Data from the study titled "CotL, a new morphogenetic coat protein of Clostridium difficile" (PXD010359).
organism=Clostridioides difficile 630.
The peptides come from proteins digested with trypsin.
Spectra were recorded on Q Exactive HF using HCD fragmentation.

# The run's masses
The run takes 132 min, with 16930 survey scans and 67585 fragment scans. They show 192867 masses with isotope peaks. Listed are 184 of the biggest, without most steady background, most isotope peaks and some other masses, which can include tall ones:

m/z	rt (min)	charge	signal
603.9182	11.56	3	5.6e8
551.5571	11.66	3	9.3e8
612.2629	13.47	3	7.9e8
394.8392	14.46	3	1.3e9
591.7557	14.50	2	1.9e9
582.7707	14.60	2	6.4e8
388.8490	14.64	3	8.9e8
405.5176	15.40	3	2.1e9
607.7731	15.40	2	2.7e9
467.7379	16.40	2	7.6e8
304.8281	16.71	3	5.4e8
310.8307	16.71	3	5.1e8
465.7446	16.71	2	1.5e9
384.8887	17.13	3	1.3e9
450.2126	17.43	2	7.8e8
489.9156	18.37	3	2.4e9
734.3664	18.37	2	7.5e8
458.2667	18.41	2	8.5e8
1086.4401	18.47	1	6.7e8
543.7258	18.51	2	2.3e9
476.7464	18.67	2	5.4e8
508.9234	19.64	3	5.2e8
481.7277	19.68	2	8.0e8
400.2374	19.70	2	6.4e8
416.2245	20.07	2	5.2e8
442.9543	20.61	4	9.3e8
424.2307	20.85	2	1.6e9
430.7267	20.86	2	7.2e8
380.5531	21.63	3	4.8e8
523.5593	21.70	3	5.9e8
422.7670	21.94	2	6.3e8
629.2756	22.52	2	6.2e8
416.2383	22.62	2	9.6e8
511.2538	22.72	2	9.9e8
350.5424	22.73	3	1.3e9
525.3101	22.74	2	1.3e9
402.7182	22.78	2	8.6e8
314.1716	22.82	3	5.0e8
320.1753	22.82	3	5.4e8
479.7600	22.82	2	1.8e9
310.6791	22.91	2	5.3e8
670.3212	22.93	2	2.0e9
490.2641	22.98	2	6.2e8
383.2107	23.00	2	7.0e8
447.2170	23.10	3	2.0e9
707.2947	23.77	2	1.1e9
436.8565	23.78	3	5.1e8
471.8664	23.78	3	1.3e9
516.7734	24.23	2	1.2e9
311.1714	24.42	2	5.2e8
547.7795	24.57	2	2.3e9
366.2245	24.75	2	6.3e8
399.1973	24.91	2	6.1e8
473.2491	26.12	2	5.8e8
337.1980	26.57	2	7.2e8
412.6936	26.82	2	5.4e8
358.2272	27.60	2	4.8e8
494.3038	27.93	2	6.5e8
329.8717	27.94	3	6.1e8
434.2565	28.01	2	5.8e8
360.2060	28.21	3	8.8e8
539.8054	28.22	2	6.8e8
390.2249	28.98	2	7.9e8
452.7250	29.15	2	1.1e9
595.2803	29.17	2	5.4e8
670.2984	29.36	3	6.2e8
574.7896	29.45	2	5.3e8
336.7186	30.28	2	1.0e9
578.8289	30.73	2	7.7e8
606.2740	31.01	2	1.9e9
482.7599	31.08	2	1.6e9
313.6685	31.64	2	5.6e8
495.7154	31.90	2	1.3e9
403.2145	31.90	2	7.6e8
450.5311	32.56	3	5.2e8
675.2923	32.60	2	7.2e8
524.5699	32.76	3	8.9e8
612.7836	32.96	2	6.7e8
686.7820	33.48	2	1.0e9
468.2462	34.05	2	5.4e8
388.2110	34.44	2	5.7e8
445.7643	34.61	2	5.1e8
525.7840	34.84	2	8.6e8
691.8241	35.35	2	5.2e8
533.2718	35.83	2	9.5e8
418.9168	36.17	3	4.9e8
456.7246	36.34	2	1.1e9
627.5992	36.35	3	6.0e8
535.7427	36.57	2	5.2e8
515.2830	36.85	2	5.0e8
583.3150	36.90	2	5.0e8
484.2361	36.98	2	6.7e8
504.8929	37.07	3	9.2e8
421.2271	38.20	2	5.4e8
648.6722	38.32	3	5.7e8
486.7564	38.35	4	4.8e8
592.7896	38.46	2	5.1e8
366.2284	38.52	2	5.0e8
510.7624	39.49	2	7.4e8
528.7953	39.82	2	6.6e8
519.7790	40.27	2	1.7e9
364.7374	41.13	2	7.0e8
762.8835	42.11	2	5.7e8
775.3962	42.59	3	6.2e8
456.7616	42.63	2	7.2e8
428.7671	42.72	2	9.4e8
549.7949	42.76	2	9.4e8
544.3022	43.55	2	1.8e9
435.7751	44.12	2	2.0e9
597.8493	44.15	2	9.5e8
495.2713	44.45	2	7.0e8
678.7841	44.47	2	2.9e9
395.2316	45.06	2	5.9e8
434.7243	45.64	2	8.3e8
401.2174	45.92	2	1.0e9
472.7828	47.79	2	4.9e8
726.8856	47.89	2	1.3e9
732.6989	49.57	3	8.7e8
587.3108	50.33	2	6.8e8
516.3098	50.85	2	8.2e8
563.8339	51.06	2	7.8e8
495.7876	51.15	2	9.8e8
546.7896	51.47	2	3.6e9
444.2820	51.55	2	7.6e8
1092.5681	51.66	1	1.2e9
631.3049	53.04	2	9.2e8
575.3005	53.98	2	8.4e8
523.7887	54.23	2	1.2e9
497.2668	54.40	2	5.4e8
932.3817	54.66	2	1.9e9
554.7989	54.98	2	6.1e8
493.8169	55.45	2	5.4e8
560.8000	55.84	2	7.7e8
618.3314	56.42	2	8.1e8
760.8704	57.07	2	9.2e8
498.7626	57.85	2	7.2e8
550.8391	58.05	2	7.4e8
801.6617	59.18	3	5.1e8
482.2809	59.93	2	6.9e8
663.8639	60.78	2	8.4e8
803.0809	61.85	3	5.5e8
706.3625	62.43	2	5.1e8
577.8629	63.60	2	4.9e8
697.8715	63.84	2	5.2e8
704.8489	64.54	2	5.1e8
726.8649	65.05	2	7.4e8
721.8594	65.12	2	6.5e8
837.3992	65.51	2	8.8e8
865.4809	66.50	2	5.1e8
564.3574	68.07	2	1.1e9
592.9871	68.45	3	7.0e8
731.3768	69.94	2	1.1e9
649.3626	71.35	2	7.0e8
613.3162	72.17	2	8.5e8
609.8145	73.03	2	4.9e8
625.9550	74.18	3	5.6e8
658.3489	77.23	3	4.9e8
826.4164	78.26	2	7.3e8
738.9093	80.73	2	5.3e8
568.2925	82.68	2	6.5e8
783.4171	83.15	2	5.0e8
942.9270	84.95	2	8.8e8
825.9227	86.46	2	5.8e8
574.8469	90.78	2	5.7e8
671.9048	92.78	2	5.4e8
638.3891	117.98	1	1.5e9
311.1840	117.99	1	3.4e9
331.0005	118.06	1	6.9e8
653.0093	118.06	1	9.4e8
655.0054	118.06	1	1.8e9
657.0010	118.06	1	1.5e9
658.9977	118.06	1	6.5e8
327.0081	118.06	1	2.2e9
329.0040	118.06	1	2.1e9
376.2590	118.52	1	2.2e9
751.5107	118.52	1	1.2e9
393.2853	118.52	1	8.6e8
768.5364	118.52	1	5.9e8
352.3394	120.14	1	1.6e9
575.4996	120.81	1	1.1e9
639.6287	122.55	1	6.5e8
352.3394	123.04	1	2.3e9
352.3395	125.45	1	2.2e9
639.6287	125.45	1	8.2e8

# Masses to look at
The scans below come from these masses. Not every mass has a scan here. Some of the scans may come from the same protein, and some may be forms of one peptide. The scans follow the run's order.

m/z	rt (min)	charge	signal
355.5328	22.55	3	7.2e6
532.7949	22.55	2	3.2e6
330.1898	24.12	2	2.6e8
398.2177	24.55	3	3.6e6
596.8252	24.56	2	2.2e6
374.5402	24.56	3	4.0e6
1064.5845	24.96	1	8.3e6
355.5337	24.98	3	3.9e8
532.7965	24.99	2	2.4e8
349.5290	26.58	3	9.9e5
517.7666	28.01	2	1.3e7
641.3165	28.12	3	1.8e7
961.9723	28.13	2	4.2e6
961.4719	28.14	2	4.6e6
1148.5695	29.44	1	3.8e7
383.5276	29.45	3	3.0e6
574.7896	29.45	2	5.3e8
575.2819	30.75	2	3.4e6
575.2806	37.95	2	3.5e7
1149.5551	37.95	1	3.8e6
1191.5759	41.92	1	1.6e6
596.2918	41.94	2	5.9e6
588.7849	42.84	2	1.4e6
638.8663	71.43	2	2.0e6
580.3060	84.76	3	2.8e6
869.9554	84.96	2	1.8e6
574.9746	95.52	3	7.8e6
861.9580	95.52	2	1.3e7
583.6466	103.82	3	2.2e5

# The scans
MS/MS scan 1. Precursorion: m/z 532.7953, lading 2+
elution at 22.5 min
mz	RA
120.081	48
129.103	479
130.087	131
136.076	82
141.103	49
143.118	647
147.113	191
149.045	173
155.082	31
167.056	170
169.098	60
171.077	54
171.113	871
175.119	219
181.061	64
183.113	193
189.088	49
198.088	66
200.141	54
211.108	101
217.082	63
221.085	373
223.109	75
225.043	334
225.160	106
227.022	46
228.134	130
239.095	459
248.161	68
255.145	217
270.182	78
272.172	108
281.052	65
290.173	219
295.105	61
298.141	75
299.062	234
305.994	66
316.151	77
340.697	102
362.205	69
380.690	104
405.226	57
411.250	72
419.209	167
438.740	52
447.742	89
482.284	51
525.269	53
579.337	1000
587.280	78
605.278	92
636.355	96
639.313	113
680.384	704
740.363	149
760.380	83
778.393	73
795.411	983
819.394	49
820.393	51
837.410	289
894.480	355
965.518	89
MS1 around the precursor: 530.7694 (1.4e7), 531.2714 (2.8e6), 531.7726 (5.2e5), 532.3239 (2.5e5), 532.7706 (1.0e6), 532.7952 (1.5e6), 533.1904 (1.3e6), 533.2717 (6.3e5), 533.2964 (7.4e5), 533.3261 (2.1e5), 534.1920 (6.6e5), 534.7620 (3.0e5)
Best candidate: VAVDTPAHVR
ID confidence: 0.99
Explained peaks:
| m/z | ion |
|---|---|
| 141.103 | internal PA-CO |
| 143.118 | a2 |
| 169.098 | internal PA |
| 171.113 | b2 |
| 175.119 | y1 |
| 189.088 | internal DT-CO |
| 217.082 | internal DT |
| 270.182 | b3 |
| 290.173 | y5(2+) |
| 298.141 | internal VDT-H2O |
| 316.151 | internal VDT |
| 340.697 | y6(2+) |
| 405.226 | internal PAHV |
| 411.250 | y3 |
| 438.740 | y8-H2O(2+) |
| 447.742 | y8(2+) |
| 482.284 | y4 |
| 579.337 | y5 |
| 680.384 | y6 |
| 778.393 | y7-NH3 |
| 795.411 | y7 |
| 894.480 | y8 |
| 965.518 | y9 |

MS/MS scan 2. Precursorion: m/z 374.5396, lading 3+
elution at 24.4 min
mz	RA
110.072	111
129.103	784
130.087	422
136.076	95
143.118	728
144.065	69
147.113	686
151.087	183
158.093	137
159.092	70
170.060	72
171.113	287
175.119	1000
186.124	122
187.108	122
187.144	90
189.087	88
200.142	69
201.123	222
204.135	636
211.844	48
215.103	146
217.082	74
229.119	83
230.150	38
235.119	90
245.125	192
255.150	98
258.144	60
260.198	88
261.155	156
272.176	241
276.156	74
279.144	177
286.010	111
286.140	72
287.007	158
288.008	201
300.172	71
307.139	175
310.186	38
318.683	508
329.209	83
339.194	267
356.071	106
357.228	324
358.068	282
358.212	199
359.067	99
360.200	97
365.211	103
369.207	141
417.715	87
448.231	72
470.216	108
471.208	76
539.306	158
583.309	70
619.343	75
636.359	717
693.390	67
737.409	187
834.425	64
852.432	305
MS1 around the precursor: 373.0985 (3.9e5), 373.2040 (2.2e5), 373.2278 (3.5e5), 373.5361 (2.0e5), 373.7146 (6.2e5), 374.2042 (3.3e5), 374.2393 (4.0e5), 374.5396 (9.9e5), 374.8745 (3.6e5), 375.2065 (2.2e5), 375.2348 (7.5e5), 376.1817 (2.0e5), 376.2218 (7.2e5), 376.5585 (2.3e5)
Relative to scan 1, the neutral mass is about 57.02 Da heavier. Shared peaks include scan 1's b2 and y1. Shifted by that mass, divided by the ion's charge: scan 1's y4 to 539.306, y5 to 636.359, y5(2+) to 318.683, y6 to 737.409, y6(2+) to 369.207.
Best candidate: VAVDTPAH[Carbamidomethyl]VR
ID confidence: 0.70
Explained peaks:
| m/z | ion |
|---|---|
| 110.072 | immonium H |
| 143.118 | a2 |
| 158.093 | y1-NH3 |
| 171.113 | b2 |
| 175.119 | y1 |
| 286.140 | internal AVD |
| 318.683 | y5(2+) |
| 360.200 | y6-H2O(2+) |
| 369.207 | y6(2+) |
| 417.715 | y7-H2O(2+) |
| 539.306 | y4 |
| 583.309 | b6 |
| 636.359 | y5 |
| 737.409 | y6 |
| 834.425 | y7-H2O |
| 852.432 | y7 |

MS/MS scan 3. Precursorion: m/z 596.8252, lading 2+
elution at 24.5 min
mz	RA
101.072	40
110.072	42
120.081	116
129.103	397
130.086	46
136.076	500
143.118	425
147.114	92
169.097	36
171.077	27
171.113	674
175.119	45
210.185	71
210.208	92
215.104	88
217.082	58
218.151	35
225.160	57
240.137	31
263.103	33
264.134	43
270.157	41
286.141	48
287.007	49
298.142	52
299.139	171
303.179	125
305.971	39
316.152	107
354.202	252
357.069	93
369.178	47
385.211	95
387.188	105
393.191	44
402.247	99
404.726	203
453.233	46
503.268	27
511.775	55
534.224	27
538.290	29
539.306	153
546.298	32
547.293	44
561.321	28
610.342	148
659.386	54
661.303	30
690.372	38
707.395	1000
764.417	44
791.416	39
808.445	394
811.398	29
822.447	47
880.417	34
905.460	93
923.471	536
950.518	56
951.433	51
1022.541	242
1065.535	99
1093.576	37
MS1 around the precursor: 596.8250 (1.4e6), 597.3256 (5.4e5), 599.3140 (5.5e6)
Compared with scan 1, this peptide measures about 128.06 Da heavier. Recurring here: scan 1's b2. Moved by the same mass, divided by the ion's charge: that scan's y1 to 303.179 (y2 here), y3 to 539.306 (y4 here), y4 to 610.342 (y5 here), y5 to 707.395 (y6 here), y5(2+) to 354.202 (y6(2+) here).
Best candidate: VAVDTPAHVRQ
ID confidence: 0.99
Explained peaks:
| m/z | ion |
|---|---|
| 101.072 | immonium Q |
| 110.072 | immonium H |
| 143.118 | a2 |
| 169.097 | internal PA |
| 171.113 | b2 |
| 215.104 | internal VD |
| 217.082 | internal DT |
| 286.141 | internal AVD |
| 298.142 | internal VDT-H2O |
| 303.179 | y2 |
| 316.152 | internal VDT |
| 354.202 | y6(2+) |
| 385.211 | b4 |
| 387.188 | internal AVDT |
| 402.247 | y3 |
| 404.726 | y7(2+) |
| 453.233 | y8-H2O(2+) |
| 511.775 | y9(2+) |
| 538.290 | y10-H2O(2+) |
| 539.306 | y4 |
| 547.293 | y10(2+) |
| 610.342 | y5 |
| 690.372 | y6-NH3 |
| 707.395 | y6 |
| 808.445 | y7 |
| 905.460 | y8-H2O |
| 923.471 | y8 |
| 1022.541 | y9 |
| 1093.576 | y10 |

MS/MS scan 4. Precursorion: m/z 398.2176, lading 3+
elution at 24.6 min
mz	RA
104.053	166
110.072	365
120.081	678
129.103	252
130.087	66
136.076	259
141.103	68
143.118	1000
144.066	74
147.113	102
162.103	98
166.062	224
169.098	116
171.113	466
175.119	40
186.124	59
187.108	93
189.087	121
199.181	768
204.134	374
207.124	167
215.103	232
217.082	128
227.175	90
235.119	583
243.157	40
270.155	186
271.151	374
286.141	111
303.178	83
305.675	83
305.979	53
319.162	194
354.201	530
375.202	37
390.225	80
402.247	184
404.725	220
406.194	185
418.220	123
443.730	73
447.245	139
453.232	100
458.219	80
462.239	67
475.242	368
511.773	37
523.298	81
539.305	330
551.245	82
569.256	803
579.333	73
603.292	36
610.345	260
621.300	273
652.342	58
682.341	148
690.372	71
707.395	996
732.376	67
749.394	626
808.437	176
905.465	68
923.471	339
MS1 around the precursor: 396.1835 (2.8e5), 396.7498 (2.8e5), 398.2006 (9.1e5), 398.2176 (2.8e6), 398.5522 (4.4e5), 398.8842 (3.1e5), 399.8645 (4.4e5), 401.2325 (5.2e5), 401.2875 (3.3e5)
The same neutral mass as scan 3, in a different charge state and at about the same time. Recurring here: scan 3's y4, y5, y6, y6(2+), y7, y7(2+), y8 and y9(2+).
Best candidate: VAVDTPAHVRQ
ID confidence: 0.99
Explained peaks:
| m/z | ion |
|---|---|
| 110.072 | immonium H |
| 143.118 | a2 |
| 171.113 | b2 |
| 270.155 | y4(2+) |
| 286.141 | internal AVD |
| 303.178 | y2 |
| 305.675 | y5(2+) |
| 354.201 | y6(2+) |
| 402.247 | y3 |
| 404.725 | y7(2+) |
| 453.232 | y8-H2O(2+) |
| 462.239 | y8(2+) |
| 511.773 | y9(2+) |
| 539.305 | y4 |
| 610.345 | y5 |
| 690.372 | y6-NH3 |
| 707.395 | y6 |
| 808.437 | y7 |
| 905.465 | y8-H2O |
| 923.471 | y8 |

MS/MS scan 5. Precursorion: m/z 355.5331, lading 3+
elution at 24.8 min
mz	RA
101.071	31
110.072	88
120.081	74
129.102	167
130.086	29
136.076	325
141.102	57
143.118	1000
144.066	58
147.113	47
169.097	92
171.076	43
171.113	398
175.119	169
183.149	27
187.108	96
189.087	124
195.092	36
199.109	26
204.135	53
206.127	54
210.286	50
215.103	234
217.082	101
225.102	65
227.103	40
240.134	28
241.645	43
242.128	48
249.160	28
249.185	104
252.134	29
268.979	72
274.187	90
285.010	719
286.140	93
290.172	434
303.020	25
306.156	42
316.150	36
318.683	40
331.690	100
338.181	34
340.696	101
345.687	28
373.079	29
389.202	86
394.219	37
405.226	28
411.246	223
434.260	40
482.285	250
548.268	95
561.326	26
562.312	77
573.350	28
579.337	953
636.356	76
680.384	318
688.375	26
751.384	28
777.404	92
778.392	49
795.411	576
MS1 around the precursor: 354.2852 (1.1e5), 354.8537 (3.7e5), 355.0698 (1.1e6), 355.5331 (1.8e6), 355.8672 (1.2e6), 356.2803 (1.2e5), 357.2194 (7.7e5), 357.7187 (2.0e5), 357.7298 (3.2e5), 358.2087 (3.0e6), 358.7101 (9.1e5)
The same neutral mass as scan 1, in a different charge state, but 2 min later. Recurring here: that scan's y1, y3, y4, y5, y5(2+), y6, y6(2+) and y7.
Best candidate: VAVDTPAHVR
ID confidence: 0.99
Explained peaks:
| m/z | ion |
|---|---|
| 110.072 | immonium H |
| 141.102 | internal PA-CO |
| 143.118 | a2 |
| 169.097 | internal PA |
| 171.113 | b2 |
| 175.119 | y1 |
| 187.108 | internal VD-CO |
| 189.087 | internal DT-CO |
| 199.109 | internal TP |
| 206.127 | y3(2+) |
| 215.103 | internal VD |
| 217.082 | internal DT |
| 241.645 | y4(2+) |
| 274.187 | y2 |
| 286.140 | internal AVD |
| 290.172 | y5(2+) |
| 306.156 | internal PAH |
| 316.150 | internal VDT |
| 331.690 | y6-H2O(2+) |
| 340.696 | y6(2+) |
| 389.202 | y7-H2O(2+) |
| 394.219 | y3-NH3 |
| 405.226 | internal PAHV |
| 411.246 | y3 |
| 482.285 | y4 |
| 562.312 | y5-NH3 |
| 579.337 | y5 |
| 680.384 | y6 |
| 777.404 | y7-H2O |
| 778.392 | y7-NH3 |
| 795.411 | y7 |

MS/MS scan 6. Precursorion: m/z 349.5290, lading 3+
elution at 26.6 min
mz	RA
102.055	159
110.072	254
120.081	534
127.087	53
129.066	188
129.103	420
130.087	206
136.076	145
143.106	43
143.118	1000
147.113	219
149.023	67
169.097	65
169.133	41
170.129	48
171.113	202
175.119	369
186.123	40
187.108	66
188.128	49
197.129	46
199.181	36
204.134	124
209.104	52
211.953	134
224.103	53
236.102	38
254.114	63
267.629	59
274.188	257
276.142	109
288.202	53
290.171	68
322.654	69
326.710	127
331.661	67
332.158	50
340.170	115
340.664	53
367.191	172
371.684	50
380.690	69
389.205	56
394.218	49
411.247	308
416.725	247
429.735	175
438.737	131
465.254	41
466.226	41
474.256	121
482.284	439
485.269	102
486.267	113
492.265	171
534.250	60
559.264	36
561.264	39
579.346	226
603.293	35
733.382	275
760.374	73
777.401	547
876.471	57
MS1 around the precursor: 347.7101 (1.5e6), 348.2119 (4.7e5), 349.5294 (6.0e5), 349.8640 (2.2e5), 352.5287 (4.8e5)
Relative to scan 1, this peptide measures about 18.01 Da lighter. The peaks in common include scan 1's b2, y1, y3, y4 and y5(2+). Moved by the same mass, divided by the ion's charge: that scan's y7 to 777.401, y8 to 876.471, y8(2+) to 438.737.
Best candidate: VAVD[Dehydrated]TPAHVR
ID confidence: 0.80
Close rivals: VAVDT[Dehydrated]PAHVR - 0.10
The doubt is over which residue is modified.
Explained peaks (top candidate):
| m/z | ion |
|---|---|
| 110.072 | immonium H |
| 143.118 | a2 |
| 169.097 | internal PA |
| 171.113 | b2 |
| 175.119 | y1 |
| 209.104 | internal AH |
| 274.188 | y2 |
| 290.171 | y5(2+) |
| 380.690 | y7-NH3(2+) |
| 389.205 | y7(2+) |
| 394.218 | y3-NH3 |
| 411.247 | y3 |
| 429.735 | y8-H2O(2+) |
| 438.737 | y8(2+) |
| 465.254 | y4-NH3 |
| 474.256 | y9(2+) |
| 482.284 | y4 |
| 760.374 | y7-NH3 |
| 777.401 | y7 |
| 876.471 | y8 |

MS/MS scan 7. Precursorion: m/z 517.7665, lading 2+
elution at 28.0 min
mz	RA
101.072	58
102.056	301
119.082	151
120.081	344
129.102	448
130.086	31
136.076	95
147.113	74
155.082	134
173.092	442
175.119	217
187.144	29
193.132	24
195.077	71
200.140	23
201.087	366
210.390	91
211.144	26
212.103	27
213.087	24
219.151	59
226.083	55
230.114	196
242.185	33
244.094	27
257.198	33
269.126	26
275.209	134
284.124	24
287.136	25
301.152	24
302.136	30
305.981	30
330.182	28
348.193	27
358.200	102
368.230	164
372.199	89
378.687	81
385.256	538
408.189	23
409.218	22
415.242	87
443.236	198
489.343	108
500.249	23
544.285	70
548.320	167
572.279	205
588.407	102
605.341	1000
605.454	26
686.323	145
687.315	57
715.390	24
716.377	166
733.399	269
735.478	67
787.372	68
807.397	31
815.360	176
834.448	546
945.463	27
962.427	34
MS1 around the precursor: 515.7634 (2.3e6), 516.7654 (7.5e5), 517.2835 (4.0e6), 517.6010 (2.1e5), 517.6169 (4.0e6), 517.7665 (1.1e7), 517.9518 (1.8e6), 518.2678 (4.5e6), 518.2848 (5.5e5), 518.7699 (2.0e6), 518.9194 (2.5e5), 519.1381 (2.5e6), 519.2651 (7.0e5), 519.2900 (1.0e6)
Best candidate: AETQGYPIR
ID confidence: 0.99
Explained peaks:
| m/z | ion |
|---|---|
| 101.072 | immonium Q |
| 102.056 | immonium E |
| 136.076 | immonium Y |
| 173.092 | a2 |
| 175.119 | y1 |
| 201.087 | b2 |
| 211.144 | internal PI |
| 212.103 | internal TQ-H2O |
| 230.114 | internal TQ |
| 269.126 | internal TQG-H2O |
| 284.124 | b3-H2O |
| 287.136 | internal TQG |
| 302.136 | b3 |
| 368.230 | y3-NH3 |
| 385.256 | y3 |
| 409.218 | y7-NH3(2+) |
| 548.320 | y4 |
| 605.341 | y5 |
| 716.377 | y6-NH3 |
| 733.399 | y6 |
| 834.448 | y7 |

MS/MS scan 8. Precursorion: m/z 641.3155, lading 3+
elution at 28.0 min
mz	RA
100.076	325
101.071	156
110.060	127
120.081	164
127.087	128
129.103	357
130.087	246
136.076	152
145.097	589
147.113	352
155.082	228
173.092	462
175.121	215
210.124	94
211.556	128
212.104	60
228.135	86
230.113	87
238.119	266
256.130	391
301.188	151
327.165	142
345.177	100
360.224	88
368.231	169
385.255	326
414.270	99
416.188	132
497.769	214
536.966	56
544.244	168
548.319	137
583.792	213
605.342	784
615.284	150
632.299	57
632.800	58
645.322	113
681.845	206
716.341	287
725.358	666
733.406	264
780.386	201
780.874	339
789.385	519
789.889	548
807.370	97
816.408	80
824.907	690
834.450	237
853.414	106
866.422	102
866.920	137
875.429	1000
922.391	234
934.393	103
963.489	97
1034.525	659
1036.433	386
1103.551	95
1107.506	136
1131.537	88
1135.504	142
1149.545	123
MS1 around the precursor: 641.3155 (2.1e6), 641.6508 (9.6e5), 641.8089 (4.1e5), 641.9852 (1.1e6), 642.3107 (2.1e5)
Against scan 7, the neutral mass is about 887.41 Da heavier. Recurring here: that scan's y1, y3, y4, y5, y6 and y7.
Best candidate: ATTAQSGRN[Deamidated]AETQGYPIR
ID confidence: 0.98
Explained peaks:
| m/z | ion |
|---|---|
| 101.071 | immonium Q |
| 136.076 | immonium Y |
| 145.097 | a2 |
| 155.082 | b2-H2O |
| 173.092 | b2 |
| 175.121 | y1 |
| 212.104 | internal TQ-H2O |
| 230.113 | internal TQ |
| 256.130 | b3-H2O |
| 327.165 | b4-H2O |
| 345.177 | b4 |
| 368.231 | y3-NH3 |
| 385.255 | y3 |
| 416.188 | internal SGRN[Deamidated] |
| 548.319 | y4 |
| 605.342 | y5 |
| 681.845 | y12(2+) |
| 725.358 | y13(2+) |
| 733.406 | y6 |
| 780.386 | y14-H2O(2+) |
| 780.874 | y14-NH3(2+) |
| 789.385 | y14(2+) |
| 789.889 | y14(2+) iso1 |
| 824.907 | y15(2+) |
| 834.450 | y7 |
| 866.422 | y16-H2O(2+) |
| 866.920 | y16-NH3(2+) |
| 875.429 | y16(2+) |
| 963.489 | y8 |
| 1034.525 | y9 |
| 1131.537 | y10-H2O |
| 1149.545 | y10 |

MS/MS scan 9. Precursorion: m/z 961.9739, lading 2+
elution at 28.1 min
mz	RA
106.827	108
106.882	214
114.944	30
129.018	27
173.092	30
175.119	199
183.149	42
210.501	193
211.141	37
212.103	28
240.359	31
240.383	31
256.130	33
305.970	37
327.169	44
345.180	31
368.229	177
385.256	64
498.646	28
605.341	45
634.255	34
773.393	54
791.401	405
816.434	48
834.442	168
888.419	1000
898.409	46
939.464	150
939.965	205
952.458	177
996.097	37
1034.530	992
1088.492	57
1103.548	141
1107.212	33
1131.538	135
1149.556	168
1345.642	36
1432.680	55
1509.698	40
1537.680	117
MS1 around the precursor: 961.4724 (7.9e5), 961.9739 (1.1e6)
Best candidate: ATTAQSGRN[Deamidated]AETQGYPIR at M+1
ID confidence: 0.85
Explained peaks:
| m/z | ion |
|---|---|
| 173.092 | b2 |
| 175.119 | y1 |
| 256.130 | b3-H2O |
| 327.169 | b4-H2O |
| 345.180 | b4 |
| 368.229 | y3-NH3 |
| 385.256 | y3 |
| 605.341 | y5 |
| 773.393 | b8 |
| 816.434 | y7-H2O |
| 834.442 | y7 |
| 888.419 | b9 |
| 952.458 | p-H2O(2+) |
| 1034.530 | y9 |
| 1088.492 | b11 |
| 1131.538 | y10-H2O |
| 1149.556 | y10 |
| 1345.642 | y12-NH3 |
| 1432.680 | y13-NH3 |
| 1509.698 | a15 |
| 1537.680 | b15 |

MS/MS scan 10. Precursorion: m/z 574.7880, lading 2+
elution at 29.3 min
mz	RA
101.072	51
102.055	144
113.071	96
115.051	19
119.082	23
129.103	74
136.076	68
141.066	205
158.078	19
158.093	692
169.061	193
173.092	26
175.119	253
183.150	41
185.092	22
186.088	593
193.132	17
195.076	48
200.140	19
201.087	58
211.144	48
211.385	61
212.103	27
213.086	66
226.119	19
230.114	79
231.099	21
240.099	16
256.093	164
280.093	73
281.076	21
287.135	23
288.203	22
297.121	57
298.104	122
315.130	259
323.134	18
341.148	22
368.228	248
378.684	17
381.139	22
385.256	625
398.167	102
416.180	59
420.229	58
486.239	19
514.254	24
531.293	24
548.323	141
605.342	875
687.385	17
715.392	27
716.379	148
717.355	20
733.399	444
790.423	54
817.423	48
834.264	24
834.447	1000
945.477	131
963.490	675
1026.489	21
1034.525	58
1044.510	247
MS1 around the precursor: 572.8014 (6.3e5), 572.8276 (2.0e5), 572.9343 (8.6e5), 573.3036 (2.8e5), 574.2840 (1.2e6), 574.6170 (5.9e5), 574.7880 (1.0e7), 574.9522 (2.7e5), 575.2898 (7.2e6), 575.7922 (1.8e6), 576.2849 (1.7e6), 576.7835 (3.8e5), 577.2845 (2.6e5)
Against scan 7, this peptide measures about 114.04 Da heavier. Shared peaks include scan 7's y1, y3, y4, y5, y6 and y7. Shifted by that mass: that scan's b2 to 315.130 (b3 here), b3 to 416.180 (b4 here).
Best candidate: NAETQGYPIR
ID confidence: 0.99
Explained peaks:
| m/z | ion |
|---|---|
| 101.072 | immonium Q |
| 102.055 | immonium E |
| 136.076 | immonium Y |
| 158.093 | a2 |
| 169.061 | b2-NH3 |
| 173.092 | internal AE-CO |
| 175.119 | y1 |
| 183.150 | internal PI-CO |
| 186.088 | b2 |
| 201.087 | internal AE |
| 211.144 | internal PI |
| 212.103 | internal TQ-H2O |
| 213.086 | internal ET-H2O |
| 230.114 | internal TQ |
| 231.099 | internal ET |
| 287.135 | a3 |
| 288.203 | y2 |
| 297.121 | b3-H2O |
| 298.104 | b3-NH3 |
| 315.130 | b3 |
| 368.228 | y3-NH3 |
| 385.256 | y3 |
| 398.167 | b4-H2O |
| 416.180 | b4 |
| 531.293 | y4-NH3 |
| 548.323 | y4 |
| 605.342 | y5 |
| 716.379 | y6-NH3 |
| 733.399 | y6 |
| 817.423 | y7-NH3 |
| 834.447 | y7 |
| 945.477 | y8-H2O |
| 963.490 | y8 |
| 1034.525 | y9 |

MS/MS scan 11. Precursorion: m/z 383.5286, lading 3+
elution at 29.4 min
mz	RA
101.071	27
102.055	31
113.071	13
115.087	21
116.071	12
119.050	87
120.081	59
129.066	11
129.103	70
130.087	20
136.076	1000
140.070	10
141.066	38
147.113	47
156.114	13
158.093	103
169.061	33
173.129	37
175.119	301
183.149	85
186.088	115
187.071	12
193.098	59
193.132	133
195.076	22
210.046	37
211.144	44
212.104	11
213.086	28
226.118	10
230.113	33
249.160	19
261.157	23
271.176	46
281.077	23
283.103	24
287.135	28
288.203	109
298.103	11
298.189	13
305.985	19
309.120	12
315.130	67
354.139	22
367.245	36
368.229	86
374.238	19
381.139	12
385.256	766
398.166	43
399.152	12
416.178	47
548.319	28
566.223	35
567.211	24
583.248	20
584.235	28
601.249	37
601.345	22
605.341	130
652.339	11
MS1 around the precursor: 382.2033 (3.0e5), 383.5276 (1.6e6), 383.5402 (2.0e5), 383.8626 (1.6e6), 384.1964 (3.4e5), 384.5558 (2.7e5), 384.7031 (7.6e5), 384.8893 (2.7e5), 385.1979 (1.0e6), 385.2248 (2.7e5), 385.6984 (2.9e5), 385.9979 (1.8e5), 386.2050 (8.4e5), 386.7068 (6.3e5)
The same neutral mass as scan 10, in a different charge state and at about the same time. Shared peaks include scan 10's b2, b3, b4, y1, y2, y3, y4 and y5.
Best candidate: NAETQGYPIR
ID confidence: 0.99
Explained peaks:
| m/z | ion |
|---|---|
| 101.071 | immonium Q |
| 102.055 | immonium E |
| 136.076 | immonium Y |
| 158.093 | a2 |
| 169.061 | b2-NH3 |
| 175.119 | y1 |
| 183.149 | internal PI-CO |
| 186.088 | b2 |
| 193.132 | y3(2+) |
| 211.144 | internal PI |
| 212.104 | internal TQ-H2O |
| 230.113 | internal TQ |
| 271.176 | y2-NH3 |
| 287.135 | a3 |
| 288.203 | y2 |
| 298.103 | b3-NH3 |
| 315.130 | b3 |
| 367.245 | y3-H2O |
| 368.229 | y3-NH3 |
| 385.256 | y3 |
| 398.166 | b4-H2O |
| 399.152 | b4-NH3 |
| 416.178 | b4 |
| 548.319 | y4 |
| 583.248 | b6-H2O |
| 584.235 | b6-NH3 |
| 605.341 | y5 |

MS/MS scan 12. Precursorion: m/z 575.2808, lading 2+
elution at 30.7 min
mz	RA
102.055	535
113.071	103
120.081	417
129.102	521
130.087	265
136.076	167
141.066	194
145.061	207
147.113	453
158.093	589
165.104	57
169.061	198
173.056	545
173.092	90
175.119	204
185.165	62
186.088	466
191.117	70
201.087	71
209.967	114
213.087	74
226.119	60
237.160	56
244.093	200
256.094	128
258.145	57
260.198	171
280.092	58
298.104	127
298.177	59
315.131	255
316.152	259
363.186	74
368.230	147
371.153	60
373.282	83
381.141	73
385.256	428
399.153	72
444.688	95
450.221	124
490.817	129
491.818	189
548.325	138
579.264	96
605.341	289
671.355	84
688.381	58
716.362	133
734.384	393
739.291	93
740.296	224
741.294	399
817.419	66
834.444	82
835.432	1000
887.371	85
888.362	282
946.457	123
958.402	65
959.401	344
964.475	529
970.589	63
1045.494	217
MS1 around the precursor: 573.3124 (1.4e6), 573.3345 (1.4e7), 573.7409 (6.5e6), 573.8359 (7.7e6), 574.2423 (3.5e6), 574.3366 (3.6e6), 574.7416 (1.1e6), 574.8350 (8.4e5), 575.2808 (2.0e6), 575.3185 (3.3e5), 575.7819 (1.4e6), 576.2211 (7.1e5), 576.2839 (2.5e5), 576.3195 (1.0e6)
Against scan 11, this peptide measures about 0.98 Da heavier. Shared peaks include scan 11's b2, b3, y1, y3, y4 and y5.
Best candidate: NAETQ[Deamidated]GYPIR
ID confidence: 0.99
Explained peaks:
| m/z | ion |
|---|---|
| 102.055 | immonium E |
| 136.076 | immonium Y |
| 158.093 | a2 |
| 169.061 | b2-NH3 |
| 173.092 | internal AE-CO |
| 175.119 | y1 |
| 186.088 | b2 |
| 201.087 | internal AE |
| 298.104 | b3-NH3 |
| 315.131 | b3 |
| 368.230 | y3-NH3 |
| 385.256 | y3 |
| 399.153 | b4-NH3 |
| 548.325 | y4 |
| 605.341 | y5 |
| 734.384 | y6 |
| 817.419 | y7-H2O |
| 835.432 | y7 |
| 946.457 | y8-H2O |
| 964.475 | y8 |

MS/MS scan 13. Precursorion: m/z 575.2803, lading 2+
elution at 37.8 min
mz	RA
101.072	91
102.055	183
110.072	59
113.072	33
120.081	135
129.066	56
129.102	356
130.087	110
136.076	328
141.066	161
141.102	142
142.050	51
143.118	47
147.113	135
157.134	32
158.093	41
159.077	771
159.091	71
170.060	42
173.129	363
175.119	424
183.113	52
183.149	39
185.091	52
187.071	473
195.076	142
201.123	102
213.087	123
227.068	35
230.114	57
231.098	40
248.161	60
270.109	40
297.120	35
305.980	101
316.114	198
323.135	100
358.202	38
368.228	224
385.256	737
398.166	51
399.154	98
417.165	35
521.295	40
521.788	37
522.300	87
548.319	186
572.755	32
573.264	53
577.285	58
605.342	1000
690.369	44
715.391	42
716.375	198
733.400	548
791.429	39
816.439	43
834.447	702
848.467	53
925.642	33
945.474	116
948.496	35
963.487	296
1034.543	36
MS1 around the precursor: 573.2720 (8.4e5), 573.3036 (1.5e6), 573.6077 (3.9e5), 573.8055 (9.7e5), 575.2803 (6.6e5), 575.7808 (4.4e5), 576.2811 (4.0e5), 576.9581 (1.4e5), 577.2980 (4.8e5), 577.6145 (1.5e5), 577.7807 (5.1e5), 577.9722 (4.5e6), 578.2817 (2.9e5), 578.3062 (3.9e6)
Same precursor as scan 12, but 7 min later. A modification may sit on another residue here, which would move the fragments between the two sites. The peaks in common include scan 12's y1, y3, y4 and y5.
Best candidate: N[Deamidated]AETQGYPIR
ID confidence: 0.99
Explained peaks:
| m/z | ion |
|---|---|
| 101.072 | immonium Q |
| 102.055 | immonium E |
| 136.076 | immonium Y |
| 158.093 | y1-NH3 |
| 159.077 | a2 |
| 175.119 | y1 |
| 187.071 | b2 |
| 213.087 | internal ET-H2O |
| 230.114 | internal TQ |
| 231.098 | internal ET |
| 316.114 | b3 |
| 368.228 | y3-NH3 |
| 385.256 | y3 |
| 399.154 | b4-H2O |
| 417.165 | b4 |
| 548.319 | y4 |
| 605.342 | y5 |
| 716.375 | y6-NH3 |
| 733.400 | y6 |
| 816.439 | y7-H2O |
| 834.447 | y7 |
| 945.474 | y8-H2O |
| 963.487 | y8 |

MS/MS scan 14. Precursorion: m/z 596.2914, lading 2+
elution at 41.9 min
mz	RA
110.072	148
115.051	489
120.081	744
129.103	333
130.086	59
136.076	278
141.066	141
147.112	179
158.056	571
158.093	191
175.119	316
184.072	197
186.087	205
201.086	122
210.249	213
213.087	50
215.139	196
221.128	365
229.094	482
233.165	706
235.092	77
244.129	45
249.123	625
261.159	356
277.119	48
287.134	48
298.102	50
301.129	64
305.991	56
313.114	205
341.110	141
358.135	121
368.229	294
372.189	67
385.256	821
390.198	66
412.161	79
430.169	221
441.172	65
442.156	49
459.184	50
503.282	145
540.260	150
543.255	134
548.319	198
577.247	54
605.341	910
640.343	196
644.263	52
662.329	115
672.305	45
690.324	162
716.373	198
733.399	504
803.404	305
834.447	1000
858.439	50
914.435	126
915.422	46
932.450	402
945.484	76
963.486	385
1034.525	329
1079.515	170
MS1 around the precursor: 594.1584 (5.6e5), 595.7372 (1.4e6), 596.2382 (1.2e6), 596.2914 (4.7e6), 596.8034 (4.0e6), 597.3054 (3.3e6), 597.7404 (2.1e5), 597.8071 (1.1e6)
Relative to scan 11, the neutral mass is about 43.00 Da heavier. Recurring here: scan 11's y1, y3, y4 and y5. Moved by the same mass: that scan's b2 to 229.094, b3 to 358.135, b4 to 459.184.
Best candidate: [Carbamyl]-NAETQGYPIR
ID confidence: 0.90
Explained peaks:
| m/z | ion |
|---|---|
| 136.076 | immonium Y |
| 158.056 | b1 |
| 158.093 | y1-NH3 |
| 175.119 | y1 |
| 186.087 | internal QG |
| 201.086 | internal AE |
| 229.094 | b2 |
| 287.134 | internal TQG |
| 341.110 | b3-NH3 |
| 358.135 | b3 |
| 368.229 | y3-NH3 |
| 385.256 | y3 |
| 441.172 | b4-H2O |
| 442.156 | b4-NH3 |
| 459.184 | b4 |
| 548.319 | y4 |
| 605.341 | y5 |
| 644.263 | b6 |
| 716.373 | y6-NH3 |
| 733.399 | y6 |
| 834.447 | y7 |
| 945.484 | y8-H2O |
| 963.486 | y8 |
| 1034.525 | y9 |

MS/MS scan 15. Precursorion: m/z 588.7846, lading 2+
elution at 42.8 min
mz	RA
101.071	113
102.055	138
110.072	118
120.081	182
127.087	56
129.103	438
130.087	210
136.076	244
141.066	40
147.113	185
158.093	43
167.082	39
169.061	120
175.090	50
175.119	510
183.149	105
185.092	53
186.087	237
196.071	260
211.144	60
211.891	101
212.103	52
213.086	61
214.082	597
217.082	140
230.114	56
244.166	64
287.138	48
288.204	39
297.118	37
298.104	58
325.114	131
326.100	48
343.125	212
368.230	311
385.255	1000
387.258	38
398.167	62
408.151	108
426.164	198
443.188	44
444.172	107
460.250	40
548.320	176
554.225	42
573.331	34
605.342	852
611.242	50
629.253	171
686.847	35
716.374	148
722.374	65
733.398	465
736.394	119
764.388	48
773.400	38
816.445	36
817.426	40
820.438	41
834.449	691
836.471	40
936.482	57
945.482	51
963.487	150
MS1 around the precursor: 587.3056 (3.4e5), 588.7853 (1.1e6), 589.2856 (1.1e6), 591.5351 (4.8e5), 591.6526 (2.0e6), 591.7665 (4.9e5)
Against scan 11, this peptide measures about 27.99 Da heavier. Shared peaks include that scan's y1, y2, y3, y4 and y5. Shifted by that mass: scan 11's b2 to 214.082, b3 to 343.125, b4 to 444.172.
Best candidate: [Formyl]-NAETQGYPIR
ID confidence: 0.85
Explained peaks:
| m/z | ion |
|---|---|
| 101.071 | immonium Q |
| 102.055 | immonium E |
| 136.076 | immonium Y |
| 158.093 | y1-NH3 |
| 175.119 | y1 |
| 183.149 | internal PI-CO |
| 186.087 | a2 |
| 196.071 | b2-H2O |
| 211.144 | internal PI |
| 212.103 | internal TQ-H2O |
| 214.082 | b2 |
| 230.114 | internal TQ |
| 287.138 | internal TQG |
| 288.204 | y2 |
| 325.114 | b3-H2O |
| 326.100 | b3-NH3 |
| 343.125 | b3 |
| 368.230 | y3-NH3 |
| 385.255 | y3 |
| 426.164 | b4-H2O |
| 444.172 | b4 |
| 548.320 | y4 |
| 554.225 | b5-H2O |
| 605.342 | y5 |
| 611.242 | b6-H2O |
| 629.253 | b6 |
| 716.374 | y6-NH3 |
| 733.398 | y6 |
| 816.445 | y7-H2O |
| 817.426 | y7-NH3 |
| 834.449 | y7 |
| 945.482 | y8-H2O |
| 963.487 | y8 |

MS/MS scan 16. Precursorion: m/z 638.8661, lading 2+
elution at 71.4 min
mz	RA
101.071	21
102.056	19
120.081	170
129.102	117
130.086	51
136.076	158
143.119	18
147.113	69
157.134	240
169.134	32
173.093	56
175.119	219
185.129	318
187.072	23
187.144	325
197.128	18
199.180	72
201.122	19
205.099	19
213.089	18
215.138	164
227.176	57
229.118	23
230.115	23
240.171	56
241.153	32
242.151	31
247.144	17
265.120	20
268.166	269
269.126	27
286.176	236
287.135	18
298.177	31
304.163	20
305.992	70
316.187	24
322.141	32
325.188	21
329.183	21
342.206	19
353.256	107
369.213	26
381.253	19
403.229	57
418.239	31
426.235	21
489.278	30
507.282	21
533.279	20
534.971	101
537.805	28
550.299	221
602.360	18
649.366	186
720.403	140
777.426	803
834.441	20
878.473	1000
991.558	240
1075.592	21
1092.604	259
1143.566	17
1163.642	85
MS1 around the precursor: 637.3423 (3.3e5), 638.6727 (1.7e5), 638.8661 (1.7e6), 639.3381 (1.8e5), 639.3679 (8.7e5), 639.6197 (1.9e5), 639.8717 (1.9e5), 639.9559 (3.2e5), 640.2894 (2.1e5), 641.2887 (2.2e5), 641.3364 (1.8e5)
Best candidate: LATLTGAVFVER
ID confidence: 0.99
Explained peaks:
| m/z | ion |
|---|---|
| 102.056 | immonium E |
| 120.081 | immonium F |
| 157.134 | a2 |
| 173.093 | internal AT |
| 175.119 | y1 |
| 185.129 | b2 |
| 187.144 | internal TL-CO |
| 197.128 | internal TL-H2O |
| 201.122 | internal VE-CO |
| 215.138 | internal TL |
| 229.118 | internal VE |
| 230.115 | internal TGA |
| 247.144 | internal VF |
| 268.166 | b3-H2O |
| 286.176 | b3 |
| 287.135 | y2-NH3 |
| 298.177 | internal TLT-H2O |
| 304.163 | y2 |
| 316.187 | internal TLT |
| 329.183 | internal TGAV |
| 381.253 | b4-H2O |
| 403.229 | y3 |
| 537.805 | y10-H2O(2+) |
| 550.299 | y4 |
| 649.366 | y5 |
| 720.403 | y6 |
| 777.426 | y7 |
| 878.473 | y8 |
| 991.558 | y9 |
| 1092.604 | y10 |
| 1163.642 | y11 |

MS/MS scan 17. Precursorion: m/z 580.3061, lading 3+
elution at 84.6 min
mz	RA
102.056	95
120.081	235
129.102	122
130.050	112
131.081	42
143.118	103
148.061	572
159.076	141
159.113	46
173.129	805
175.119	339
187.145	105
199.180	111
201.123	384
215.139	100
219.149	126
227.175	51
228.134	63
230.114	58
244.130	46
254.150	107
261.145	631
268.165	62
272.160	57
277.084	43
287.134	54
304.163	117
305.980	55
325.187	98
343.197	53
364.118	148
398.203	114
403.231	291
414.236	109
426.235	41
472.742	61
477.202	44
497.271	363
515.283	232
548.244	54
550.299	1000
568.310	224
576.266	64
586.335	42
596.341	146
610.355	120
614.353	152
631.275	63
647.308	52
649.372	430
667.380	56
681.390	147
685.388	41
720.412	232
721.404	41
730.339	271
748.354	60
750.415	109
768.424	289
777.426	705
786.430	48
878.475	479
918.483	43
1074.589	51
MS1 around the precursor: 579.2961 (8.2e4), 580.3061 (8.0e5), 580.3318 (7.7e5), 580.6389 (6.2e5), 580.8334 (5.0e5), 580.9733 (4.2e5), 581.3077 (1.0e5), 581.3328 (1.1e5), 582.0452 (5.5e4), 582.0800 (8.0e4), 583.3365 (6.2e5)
Relative to scan 16, the neutral mass is about 462.18 Da heavier. The peaks in common include that scan's y1, y2, y3, y4, y5, y6, y7 and y8. Shifted by that mass: scan 16's b2 to 647.308 (b6 here), b3 to 748.354 (b7 here).
Best candidate: VSEM[Oxidation]LATLTGAVFVER
ID confidence: 0.99
Explained peaks:
| m/z | ion |
|---|---|
| 102.056 | immonium E |
| 120.081 | immonium F |
| 131.081 | internal TG-CO |
| 159.076 | internal TG |
| 159.113 | a2 |
| 175.119 | y1 |
| 187.145 | internal TL-CO |
| 215.139 | internal TL |
| 228.134 | internal GAV |
| 230.114 | internal TGA |
| 254.150 | internal LTG-H2O |
| 272.160 | internal LTG |
| 277.084 | internal EM[Oxidation] |
| 287.134 | y2-NH3 |
| 304.163 | y2 |
| 325.187 | y5(2+) |
| 343.197 | internal LTGA |
| 364.118 | internal SEM[Oxidation] |
| 403.231 | y3 |
| 477.202 | internal SEM[Oxidation]L |
| 550.299 | y4 |
| 576.266 | b5 |
| 647.308 | b6 |
| 649.372 | y5 |
| 720.412 | y6 |
| 730.339 | b7-H2O |
| 748.354 | b7 |
| 777.426 | y7 |
| 878.475 | y8 |
| 1074.589 | y10-H2O |

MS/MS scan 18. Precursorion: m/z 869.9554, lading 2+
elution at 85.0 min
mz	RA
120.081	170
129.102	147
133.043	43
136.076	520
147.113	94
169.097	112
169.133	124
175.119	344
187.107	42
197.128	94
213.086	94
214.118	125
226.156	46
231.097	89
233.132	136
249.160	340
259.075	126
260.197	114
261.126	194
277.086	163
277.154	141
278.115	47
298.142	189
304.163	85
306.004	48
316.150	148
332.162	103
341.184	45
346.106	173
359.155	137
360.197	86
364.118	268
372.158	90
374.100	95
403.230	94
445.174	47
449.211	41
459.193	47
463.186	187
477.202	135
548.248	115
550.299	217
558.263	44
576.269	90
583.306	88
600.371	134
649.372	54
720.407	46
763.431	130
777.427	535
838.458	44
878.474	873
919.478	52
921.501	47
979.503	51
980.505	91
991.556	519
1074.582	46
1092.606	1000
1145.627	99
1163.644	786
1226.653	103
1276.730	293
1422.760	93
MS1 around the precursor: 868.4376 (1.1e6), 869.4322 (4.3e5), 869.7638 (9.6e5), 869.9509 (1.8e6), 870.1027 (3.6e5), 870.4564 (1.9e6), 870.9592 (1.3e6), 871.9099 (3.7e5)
The same neutral mass as scan 17, at another charge and at about the same time. Recurring here: scan 17's y1, y2, y3, y4, y5, y6, y7 and y8.
Best candidate: VSEM[Oxidation]LATLTGAVFVER
ID confidence: 0.99
Explained peaks:
| m/z | ion |
|---|---|
| 120.081 | immonium F |
| 169.097 | b2-H2O |
| 175.119 | y1 |
| 187.107 | b2 |
| 233.132 | internal M[Oxidation]L-CO |
| 259.075 | internal EM[Oxidation]-H2O |
| 261.126 | internal M[Oxidation]L |
| 277.086 | internal EM[Oxidation] |
| 298.142 | b3-H2O |
| 304.163 | y2 |
| 316.150 | b3 |
| 332.162 | internal M[Oxidation]LA |
| 346.106 | internal SEM[Oxidation]-H2O |
| 364.118 | internal SEM[Oxidation] |
| 403.230 | y3 |
| 445.174 | b4-H2O |
| 463.186 | b4 |
| 477.202 | internal SEM[Oxidation]L |
| 550.299 | y4 |
| 558.263 | b5-H2O |
| 576.269 | b5 |
| 583.306 | b6-CH4SO |
| 649.372 | y5 |
| 720.407 | y6 |
| 777.427 | y7 |
| 878.474 | y8 |
| 991.556 | y9 |
| 1092.606 | y10 |
| 1145.627 | y11-H2O |
| 1163.644 | y11 |
| 1276.730 | y12 |

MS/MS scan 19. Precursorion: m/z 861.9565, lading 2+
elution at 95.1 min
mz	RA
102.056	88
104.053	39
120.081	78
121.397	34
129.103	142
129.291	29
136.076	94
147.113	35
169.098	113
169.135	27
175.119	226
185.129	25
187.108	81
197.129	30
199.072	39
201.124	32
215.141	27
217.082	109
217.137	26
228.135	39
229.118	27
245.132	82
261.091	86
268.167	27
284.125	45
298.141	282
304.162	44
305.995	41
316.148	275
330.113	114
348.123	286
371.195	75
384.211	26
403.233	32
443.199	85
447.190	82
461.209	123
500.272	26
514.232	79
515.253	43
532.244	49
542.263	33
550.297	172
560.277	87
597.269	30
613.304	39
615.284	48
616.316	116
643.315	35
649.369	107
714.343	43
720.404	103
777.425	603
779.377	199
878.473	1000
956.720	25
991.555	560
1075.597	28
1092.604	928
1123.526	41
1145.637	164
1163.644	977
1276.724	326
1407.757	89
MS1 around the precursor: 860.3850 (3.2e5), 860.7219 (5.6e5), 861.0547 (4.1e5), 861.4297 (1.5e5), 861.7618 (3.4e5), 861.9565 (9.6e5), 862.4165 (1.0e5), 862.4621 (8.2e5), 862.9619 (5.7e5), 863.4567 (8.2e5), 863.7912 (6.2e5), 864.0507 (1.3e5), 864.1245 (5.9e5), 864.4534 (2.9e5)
Against scan 18, this peptide measures about 16.00 Da lighter. The peaks in common include scan 18's y5, y6, y7, y8, y9, y10, y11 and y12. Moved by the same mass: scan 18's b4 to 447.190, b5 to 560.277.
Best candidate: VSEMLATLTGAVFVER
ID confidence: 0.99
Explained peaks:
| m/z | ion |
|---|---|
| 102.056 | immonium E |
| 104.053 | immonium M |
| 120.081 | immonium F |
| 169.098 | b2-H2O |
| 175.119 | y1 |
| 185.129 | internal LA |
| 187.108 | b2 |
| 197.129 | internal TL-H2O |
| 199.072 | internal SE-H2O |
| 201.124 | internal VE-CO |
| 215.141 | internal TL |
| 217.082 | internal SE |
| 217.137 | internal ML-CO |
| 228.135 | internal GAV |
| 229.118 | internal VE |
| 245.132 | internal ML |
| 261.091 | internal EM |
| 298.141 | b3-H2O |
| 304.162 | y2 |
| 316.148 | b3 |
| 330.113 | internal SEM-H2O |
| 348.123 | internal SEM |
| 403.233 | y3 |
| 447.190 | b4 |
| 461.209 | internal SEML |
| 542.263 | b5-H2O |
| 550.297 | y4 |
| 560.277 | b5 |
| 613.304 | b6-H2O |
| 649.369 | y5 |
| 714.343 | b7-H2O |
| 720.404 | y6 |
| 777.425 | y7 |
| 878.473 | y8 |
| 991.555 | y9 |
| 1092.604 | y10 |
| 1145.637 | y11-H2O |
| 1163.644 | y11 |
| 1276.724 | y12 |
| 1407.757 | y13 |

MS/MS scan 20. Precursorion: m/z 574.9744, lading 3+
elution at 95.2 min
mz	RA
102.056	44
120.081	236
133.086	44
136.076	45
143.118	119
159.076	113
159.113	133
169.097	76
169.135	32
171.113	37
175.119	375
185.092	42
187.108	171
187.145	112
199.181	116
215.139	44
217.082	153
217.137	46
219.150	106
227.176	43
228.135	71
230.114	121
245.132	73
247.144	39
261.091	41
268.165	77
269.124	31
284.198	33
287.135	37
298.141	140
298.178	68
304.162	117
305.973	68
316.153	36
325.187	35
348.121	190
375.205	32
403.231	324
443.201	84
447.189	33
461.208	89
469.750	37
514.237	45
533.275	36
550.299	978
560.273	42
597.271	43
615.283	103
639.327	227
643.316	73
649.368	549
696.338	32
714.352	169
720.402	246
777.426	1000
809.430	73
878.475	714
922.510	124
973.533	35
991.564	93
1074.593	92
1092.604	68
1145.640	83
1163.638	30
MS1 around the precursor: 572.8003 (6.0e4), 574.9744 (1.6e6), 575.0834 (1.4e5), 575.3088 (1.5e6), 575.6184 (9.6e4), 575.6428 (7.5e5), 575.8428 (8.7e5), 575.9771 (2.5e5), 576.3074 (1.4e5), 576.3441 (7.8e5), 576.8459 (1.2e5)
The same neutral mass as scan 19, at another charge and at about the same time. Recurring here: that scan's y4, y5, y6, y7, y8, y9, y10 and y11.
Best candidate: VSEMLATLTGAVFVER
ID confidence: 0.99
Explained peaks:
| m/z | ion |
|---|---|
| 102.056 | immonium E |
| 120.081 | immonium F |
| 143.118 | internal AV-CO |
| 159.076 | internal TG |
| 159.113 | a2 |
| 169.097 | b2-H2O |
| 171.113 | internal AV |
| 175.119 | y1 |
| 187.108 | b2 |
| 187.145 | internal TL-CO |
| 215.139 | internal TL |
| 217.082 | internal SE |
| 217.137 | internal ML-CO |
| 219.150 | internal VF-CO |
| 228.135 | internal GAV |
| 230.114 | internal TGA |
| 245.132 | internal ML |
| 247.144 | internal VF |
| 261.091 | internal EM |
| 287.135 | y2-NH3 |
| 298.141 | b3-H2O |
| 304.162 | y2 |
| 316.153 | b3 |
| 325.187 | y5(2+) |
| 348.121 | internal SEM |
| 375.205 | internal GAVF |
| 403.231 | y3 |
| 447.189 | b4 |
| 461.208 | internal SEML |
| 533.275 | y4-NH3 |
| 550.299 | y4 |
| 560.273 | b5 |
| 649.368 | y5 |
| 714.352 | b7-H2O |
| 720.402 | y6 |
| 777.426 | y7 |
| 878.475 | y8 |
| 991.564 | y9 |
| 1074.593 | y10-H2O |
| 1092.604 | y10 |
| 1145.640 | y11-H2O |
| 1163.638 | y11 |

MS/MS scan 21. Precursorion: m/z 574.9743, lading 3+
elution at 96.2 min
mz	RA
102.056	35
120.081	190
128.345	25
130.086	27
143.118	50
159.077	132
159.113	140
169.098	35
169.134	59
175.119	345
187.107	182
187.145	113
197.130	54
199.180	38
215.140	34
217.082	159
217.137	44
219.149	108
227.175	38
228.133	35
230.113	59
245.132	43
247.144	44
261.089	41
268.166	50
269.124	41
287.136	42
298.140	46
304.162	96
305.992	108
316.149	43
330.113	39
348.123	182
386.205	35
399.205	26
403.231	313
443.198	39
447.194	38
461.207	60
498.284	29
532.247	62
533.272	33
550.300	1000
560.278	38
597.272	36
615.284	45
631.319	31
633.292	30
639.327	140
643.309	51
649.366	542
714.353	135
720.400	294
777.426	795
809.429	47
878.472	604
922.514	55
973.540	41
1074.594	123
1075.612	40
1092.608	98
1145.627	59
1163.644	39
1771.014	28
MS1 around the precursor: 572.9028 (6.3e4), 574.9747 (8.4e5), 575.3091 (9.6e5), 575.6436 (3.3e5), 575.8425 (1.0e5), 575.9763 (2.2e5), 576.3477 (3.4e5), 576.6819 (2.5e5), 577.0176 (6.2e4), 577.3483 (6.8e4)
Same precursor as scan 20. The peaks in common include scan 20's y3, y4, y5, y6, y7, y8, y10 and y11.
Best candidate: VSEMLATLTGAVFVER
ID confidence: 0.99
Explained peaks:
| m/z | ion |
|---|---|
| 102.056 | immonium E |
| 120.081 | immonium F |
| 159.077 | internal TG |
| 159.113 | a2 |
| 169.098 | b2-H2O |
| 175.119 | y1 |
| 187.107 | b2 |
| 187.145 | internal TL-CO |
| 197.130 | internal TL-H2O |
| 215.140 | internal TL |
| 217.082 | internal SE |
| 217.137 | internal ML-CO |
| 219.149 | internal VF-CO |
| 228.133 | internal GAV |
| 230.113 | internal TGA |
| 245.132 | internal ML |
| 247.144 | internal VF |
| 261.089 | internal EM |
| 287.136 | y2-NH3 |
| 298.140 | b3-H2O |
| 304.162 | y2 |
| 316.149 | b3 |
| 330.113 | internal SEM-H2O |
| 348.123 | internal SEM |
| 386.205 | y3-NH3 |
| 403.231 | y3 |
| 447.194 | b4 |
| 461.207 | internal SEML |
| 533.272 | y4-NH3 |
| 550.300 | y4 |
| 560.278 | b5 |
| 631.319 | b6 |
| 649.366 | y5 |
| 714.353 | b7-H2O |
| 720.400 | y6 |
| 777.426 | y7 |
| 878.472 | y8 |
| 973.540 | y9-H2O |
| 1074.594 | y10-H2O |
| 1092.608 | y10 |
| 1145.627 | y11-H2O |
| 1163.644 | y11 |

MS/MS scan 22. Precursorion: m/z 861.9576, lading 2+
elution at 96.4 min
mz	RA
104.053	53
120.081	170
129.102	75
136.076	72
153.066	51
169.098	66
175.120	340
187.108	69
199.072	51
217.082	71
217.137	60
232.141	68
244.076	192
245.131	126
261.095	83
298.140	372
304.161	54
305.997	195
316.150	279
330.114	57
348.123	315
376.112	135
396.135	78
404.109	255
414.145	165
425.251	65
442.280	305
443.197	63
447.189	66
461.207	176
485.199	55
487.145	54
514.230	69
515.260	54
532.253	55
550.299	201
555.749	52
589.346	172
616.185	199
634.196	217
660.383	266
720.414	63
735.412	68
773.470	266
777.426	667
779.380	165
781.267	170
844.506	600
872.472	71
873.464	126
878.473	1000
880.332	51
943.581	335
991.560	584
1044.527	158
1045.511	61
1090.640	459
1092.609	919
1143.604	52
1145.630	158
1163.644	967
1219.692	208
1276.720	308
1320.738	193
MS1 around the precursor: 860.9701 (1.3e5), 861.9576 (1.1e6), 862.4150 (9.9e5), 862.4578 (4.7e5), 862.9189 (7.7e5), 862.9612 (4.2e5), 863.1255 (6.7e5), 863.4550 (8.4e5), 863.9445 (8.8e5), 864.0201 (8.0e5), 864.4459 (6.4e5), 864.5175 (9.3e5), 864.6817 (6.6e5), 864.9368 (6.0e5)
Same neutral mass as scan 21, in a different charge state and at about the same time. Recurring here: that scan's y1, y2, y4, y6, y7, y8, y10 and y11.
Best candidate: VSEMLATLTGAVFVER
ID confidence: 0.99
Explained peaks:
| m/z | ion |
|---|---|
| 104.053 | immonium M |
| 120.081 | immonium F |
| 169.098 | b2-H2O |
| 175.120 | y1 |
| 187.108 | b2 |
| 199.072 | internal SE-H2O |
| 217.082 | internal SE |
| 217.137 | internal ML-CO |
| 245.131 | internal ML |
| 298.140 | b3-H2O |
| 304.161 | y2 |
| 316.150 | b3 |
| 330.114 | internal SEM-H2O |
| 348.123 | internal SEM |
| 447.189 | b4 |
| 461.207 | internal SEML |
| 550.299 | y4 |
| 720.414 | y6 |
| 777.426 | y7 |
| 878.473 | y8 |
| 991.560 | y9 |
| 1092.609 | y10 |
| 1145.630 | y11-H2O |
| 1163.644 | y11 |
| 1276.720 | y12 |

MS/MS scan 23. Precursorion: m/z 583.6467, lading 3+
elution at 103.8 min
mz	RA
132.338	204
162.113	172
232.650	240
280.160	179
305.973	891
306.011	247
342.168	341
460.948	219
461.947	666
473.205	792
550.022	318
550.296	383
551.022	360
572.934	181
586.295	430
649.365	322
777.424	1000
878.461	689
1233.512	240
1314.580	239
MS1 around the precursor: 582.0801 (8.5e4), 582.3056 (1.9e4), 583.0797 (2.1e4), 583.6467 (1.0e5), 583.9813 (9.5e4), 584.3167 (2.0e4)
Best candidate: [Delta:H(2)C(2)]-VSEMLATLTGAVFVER
ID confidence: 0.40
Explained peaks:
| m/z | ion |
|---|---|
| 342.168 | b3 |
| 473.205 | b4 |
| 550.296 | y4 |
| 586.295 | b5 |
| 649.365 | y5 |
| 777.424 | y7 |
| 878.461 | y8 |

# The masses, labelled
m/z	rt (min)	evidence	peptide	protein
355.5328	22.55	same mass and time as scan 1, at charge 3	VAVDTPAHVR	Ferredoxin/flavodoxin oxidoreductase,beta subunit (Q18CK7)
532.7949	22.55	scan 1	VAVDTPAHVR	Ferredoxin/flavodoxin oxidoreductase,beta subunit (Q18CK7)
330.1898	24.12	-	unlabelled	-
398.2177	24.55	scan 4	VAVDTPAHVRQ	Ferredoxin/flavodoxin oxidoreductase,beta subunit (Q18CK7)
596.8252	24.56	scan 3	VAVDTPAHVRQ	Ferredoxin/flavodoxin oxidoreductase,beta subunit (Q18CK7)
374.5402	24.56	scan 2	VAVDTPAH[Carbamidomethyl]VR (uncertain)	Ferredoxin/flavodoxin oxidoreductase,beta subunit (Q18CK7), if the peptide is right
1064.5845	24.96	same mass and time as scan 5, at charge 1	VAVDTPAHVR	Ferredoxin/flavodoxin oxidoreductase,beta subunit (Q18CK7)
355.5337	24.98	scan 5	VAVDTPAHVR	Ferredoxin/flavodoxin oxidoreductase,beta subunit (Q18CK7)
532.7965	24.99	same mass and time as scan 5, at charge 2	VAVDTPAHVR	Ferredoxin/flavodoxin oxidoreductase,beta subunit (Q18CK7)
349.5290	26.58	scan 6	VAVD[Dehydrated]TPAHVR (site uncertain)	Ferredoxin/flavodoxin oxidoreductase,beta subunit (Q18CK7)
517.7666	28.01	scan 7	AETQGYPIR	Ferredoxin/flavodoxin oxidoreductase,beta subunit (Q18CK7)
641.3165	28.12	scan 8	ATTAQSGRN[Deamidated]AETQGYPIR	Ferredoxin/flavodoxin oxidoreductase,beta subunit (Q18CK7)
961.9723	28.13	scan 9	ATTAQSGRN[Deamidated]AETQGYPIR at M+1	Ferredoxin/flavodoxin oxidoreductase,beta subunit (Q18CK7)
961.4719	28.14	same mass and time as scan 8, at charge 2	ATTAQSGRN[Deamidated]AETQGYPIR	Ferredoxin/flavodoxin oxidoreductase,beta subunit (Q18CK7)
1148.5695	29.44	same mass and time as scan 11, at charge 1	NAETQGYPIR	Ferredoxin/flavodoxin oxidoreductase,beta subunit (Q18CK7)
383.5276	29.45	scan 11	NAETQGYPIR	Ferredoxin/flavodoxin oxidoreductase,beta subunit (Q18CK7)
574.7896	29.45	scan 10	NAETQGYPIR	Ferredoxin/flavodoxin oxidoreductase,beta subunit (Q18CK7)
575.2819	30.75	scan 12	NAETQ[Deamidated]GYPIR	Ferredoxin/flavodoxin oxidoreductase,beta subunit (Q18CK7)
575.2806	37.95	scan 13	N[Deamidated]AETQGYPIR	Ferredoxin/flavodoxin oxidoreductase,beta subunit (Q18CK7)
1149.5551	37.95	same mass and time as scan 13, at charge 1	N[Deamidated]AETQGYPIR	Ferredoxin/flavodoxin oxidoreductase,beta subunit (Q18CK7)
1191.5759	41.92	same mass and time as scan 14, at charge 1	[Carbamyl]-NAETQGYPIR	Ferredoxin/flavodoxin oxidoreductase,beta subunit (Q18CK7)
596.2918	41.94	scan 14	[Carbamyl]-NAETQGYPIR	Ferredoxin/flavodoxin oxidoreductase,beta subunit (Q18CK7)
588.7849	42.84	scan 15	[Formyl]-NAETQGYPIR	Ferredoxin/flavodoxin oxidoreductase,beta subunit (Q18CK7)
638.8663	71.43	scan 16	LATLTGAVFVER	Ferredoxin/flavodoxin oxidoreductase,beta subunit (Q18CK7)
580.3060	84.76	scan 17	VSEM[Oxidation]LATLTGAVFVER	Ferredoxin/flavodoxin oxidoreductase,beta subunit (Q18CK7)
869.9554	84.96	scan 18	VSEM[Oxidation]LATLTGAVFVER	Ferredoxin/flavodoxin oxidoreductase,beta subunit (Q18CK7)
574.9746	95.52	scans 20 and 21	VSEMLATLTGAVFVER	Ferredoxin/flavodoxin oxidoreductase,beta subunit (Q18CK7)
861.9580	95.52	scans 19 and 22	VSEMLATLTGAVFVER	Ferredoxin/flavodoxin oxidoreductase,beta subunit (Q18CK7)
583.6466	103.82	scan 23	[Delta:H(2)C(2)]-VSEMLATLTGAVFVER (only a guess)	Ferredoxin/flavodoxin oxidoreductase,beta subunit (Q18CK7), if the peptide is right

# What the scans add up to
- Scans 1, 3, 4, 5, 6, 7, 8, 9, 10, 11, 12, 13, 14, 15, 16, 17, 18, 19, 20, 21 and 22: 7 peptides of Ferredoxin/flavodoxin oxidoreductase,beta subunit (CD630_01170, Q18CK7). These scans cover residues 142-186 of its 250 residues. Scans 2 and 23 may belong here too.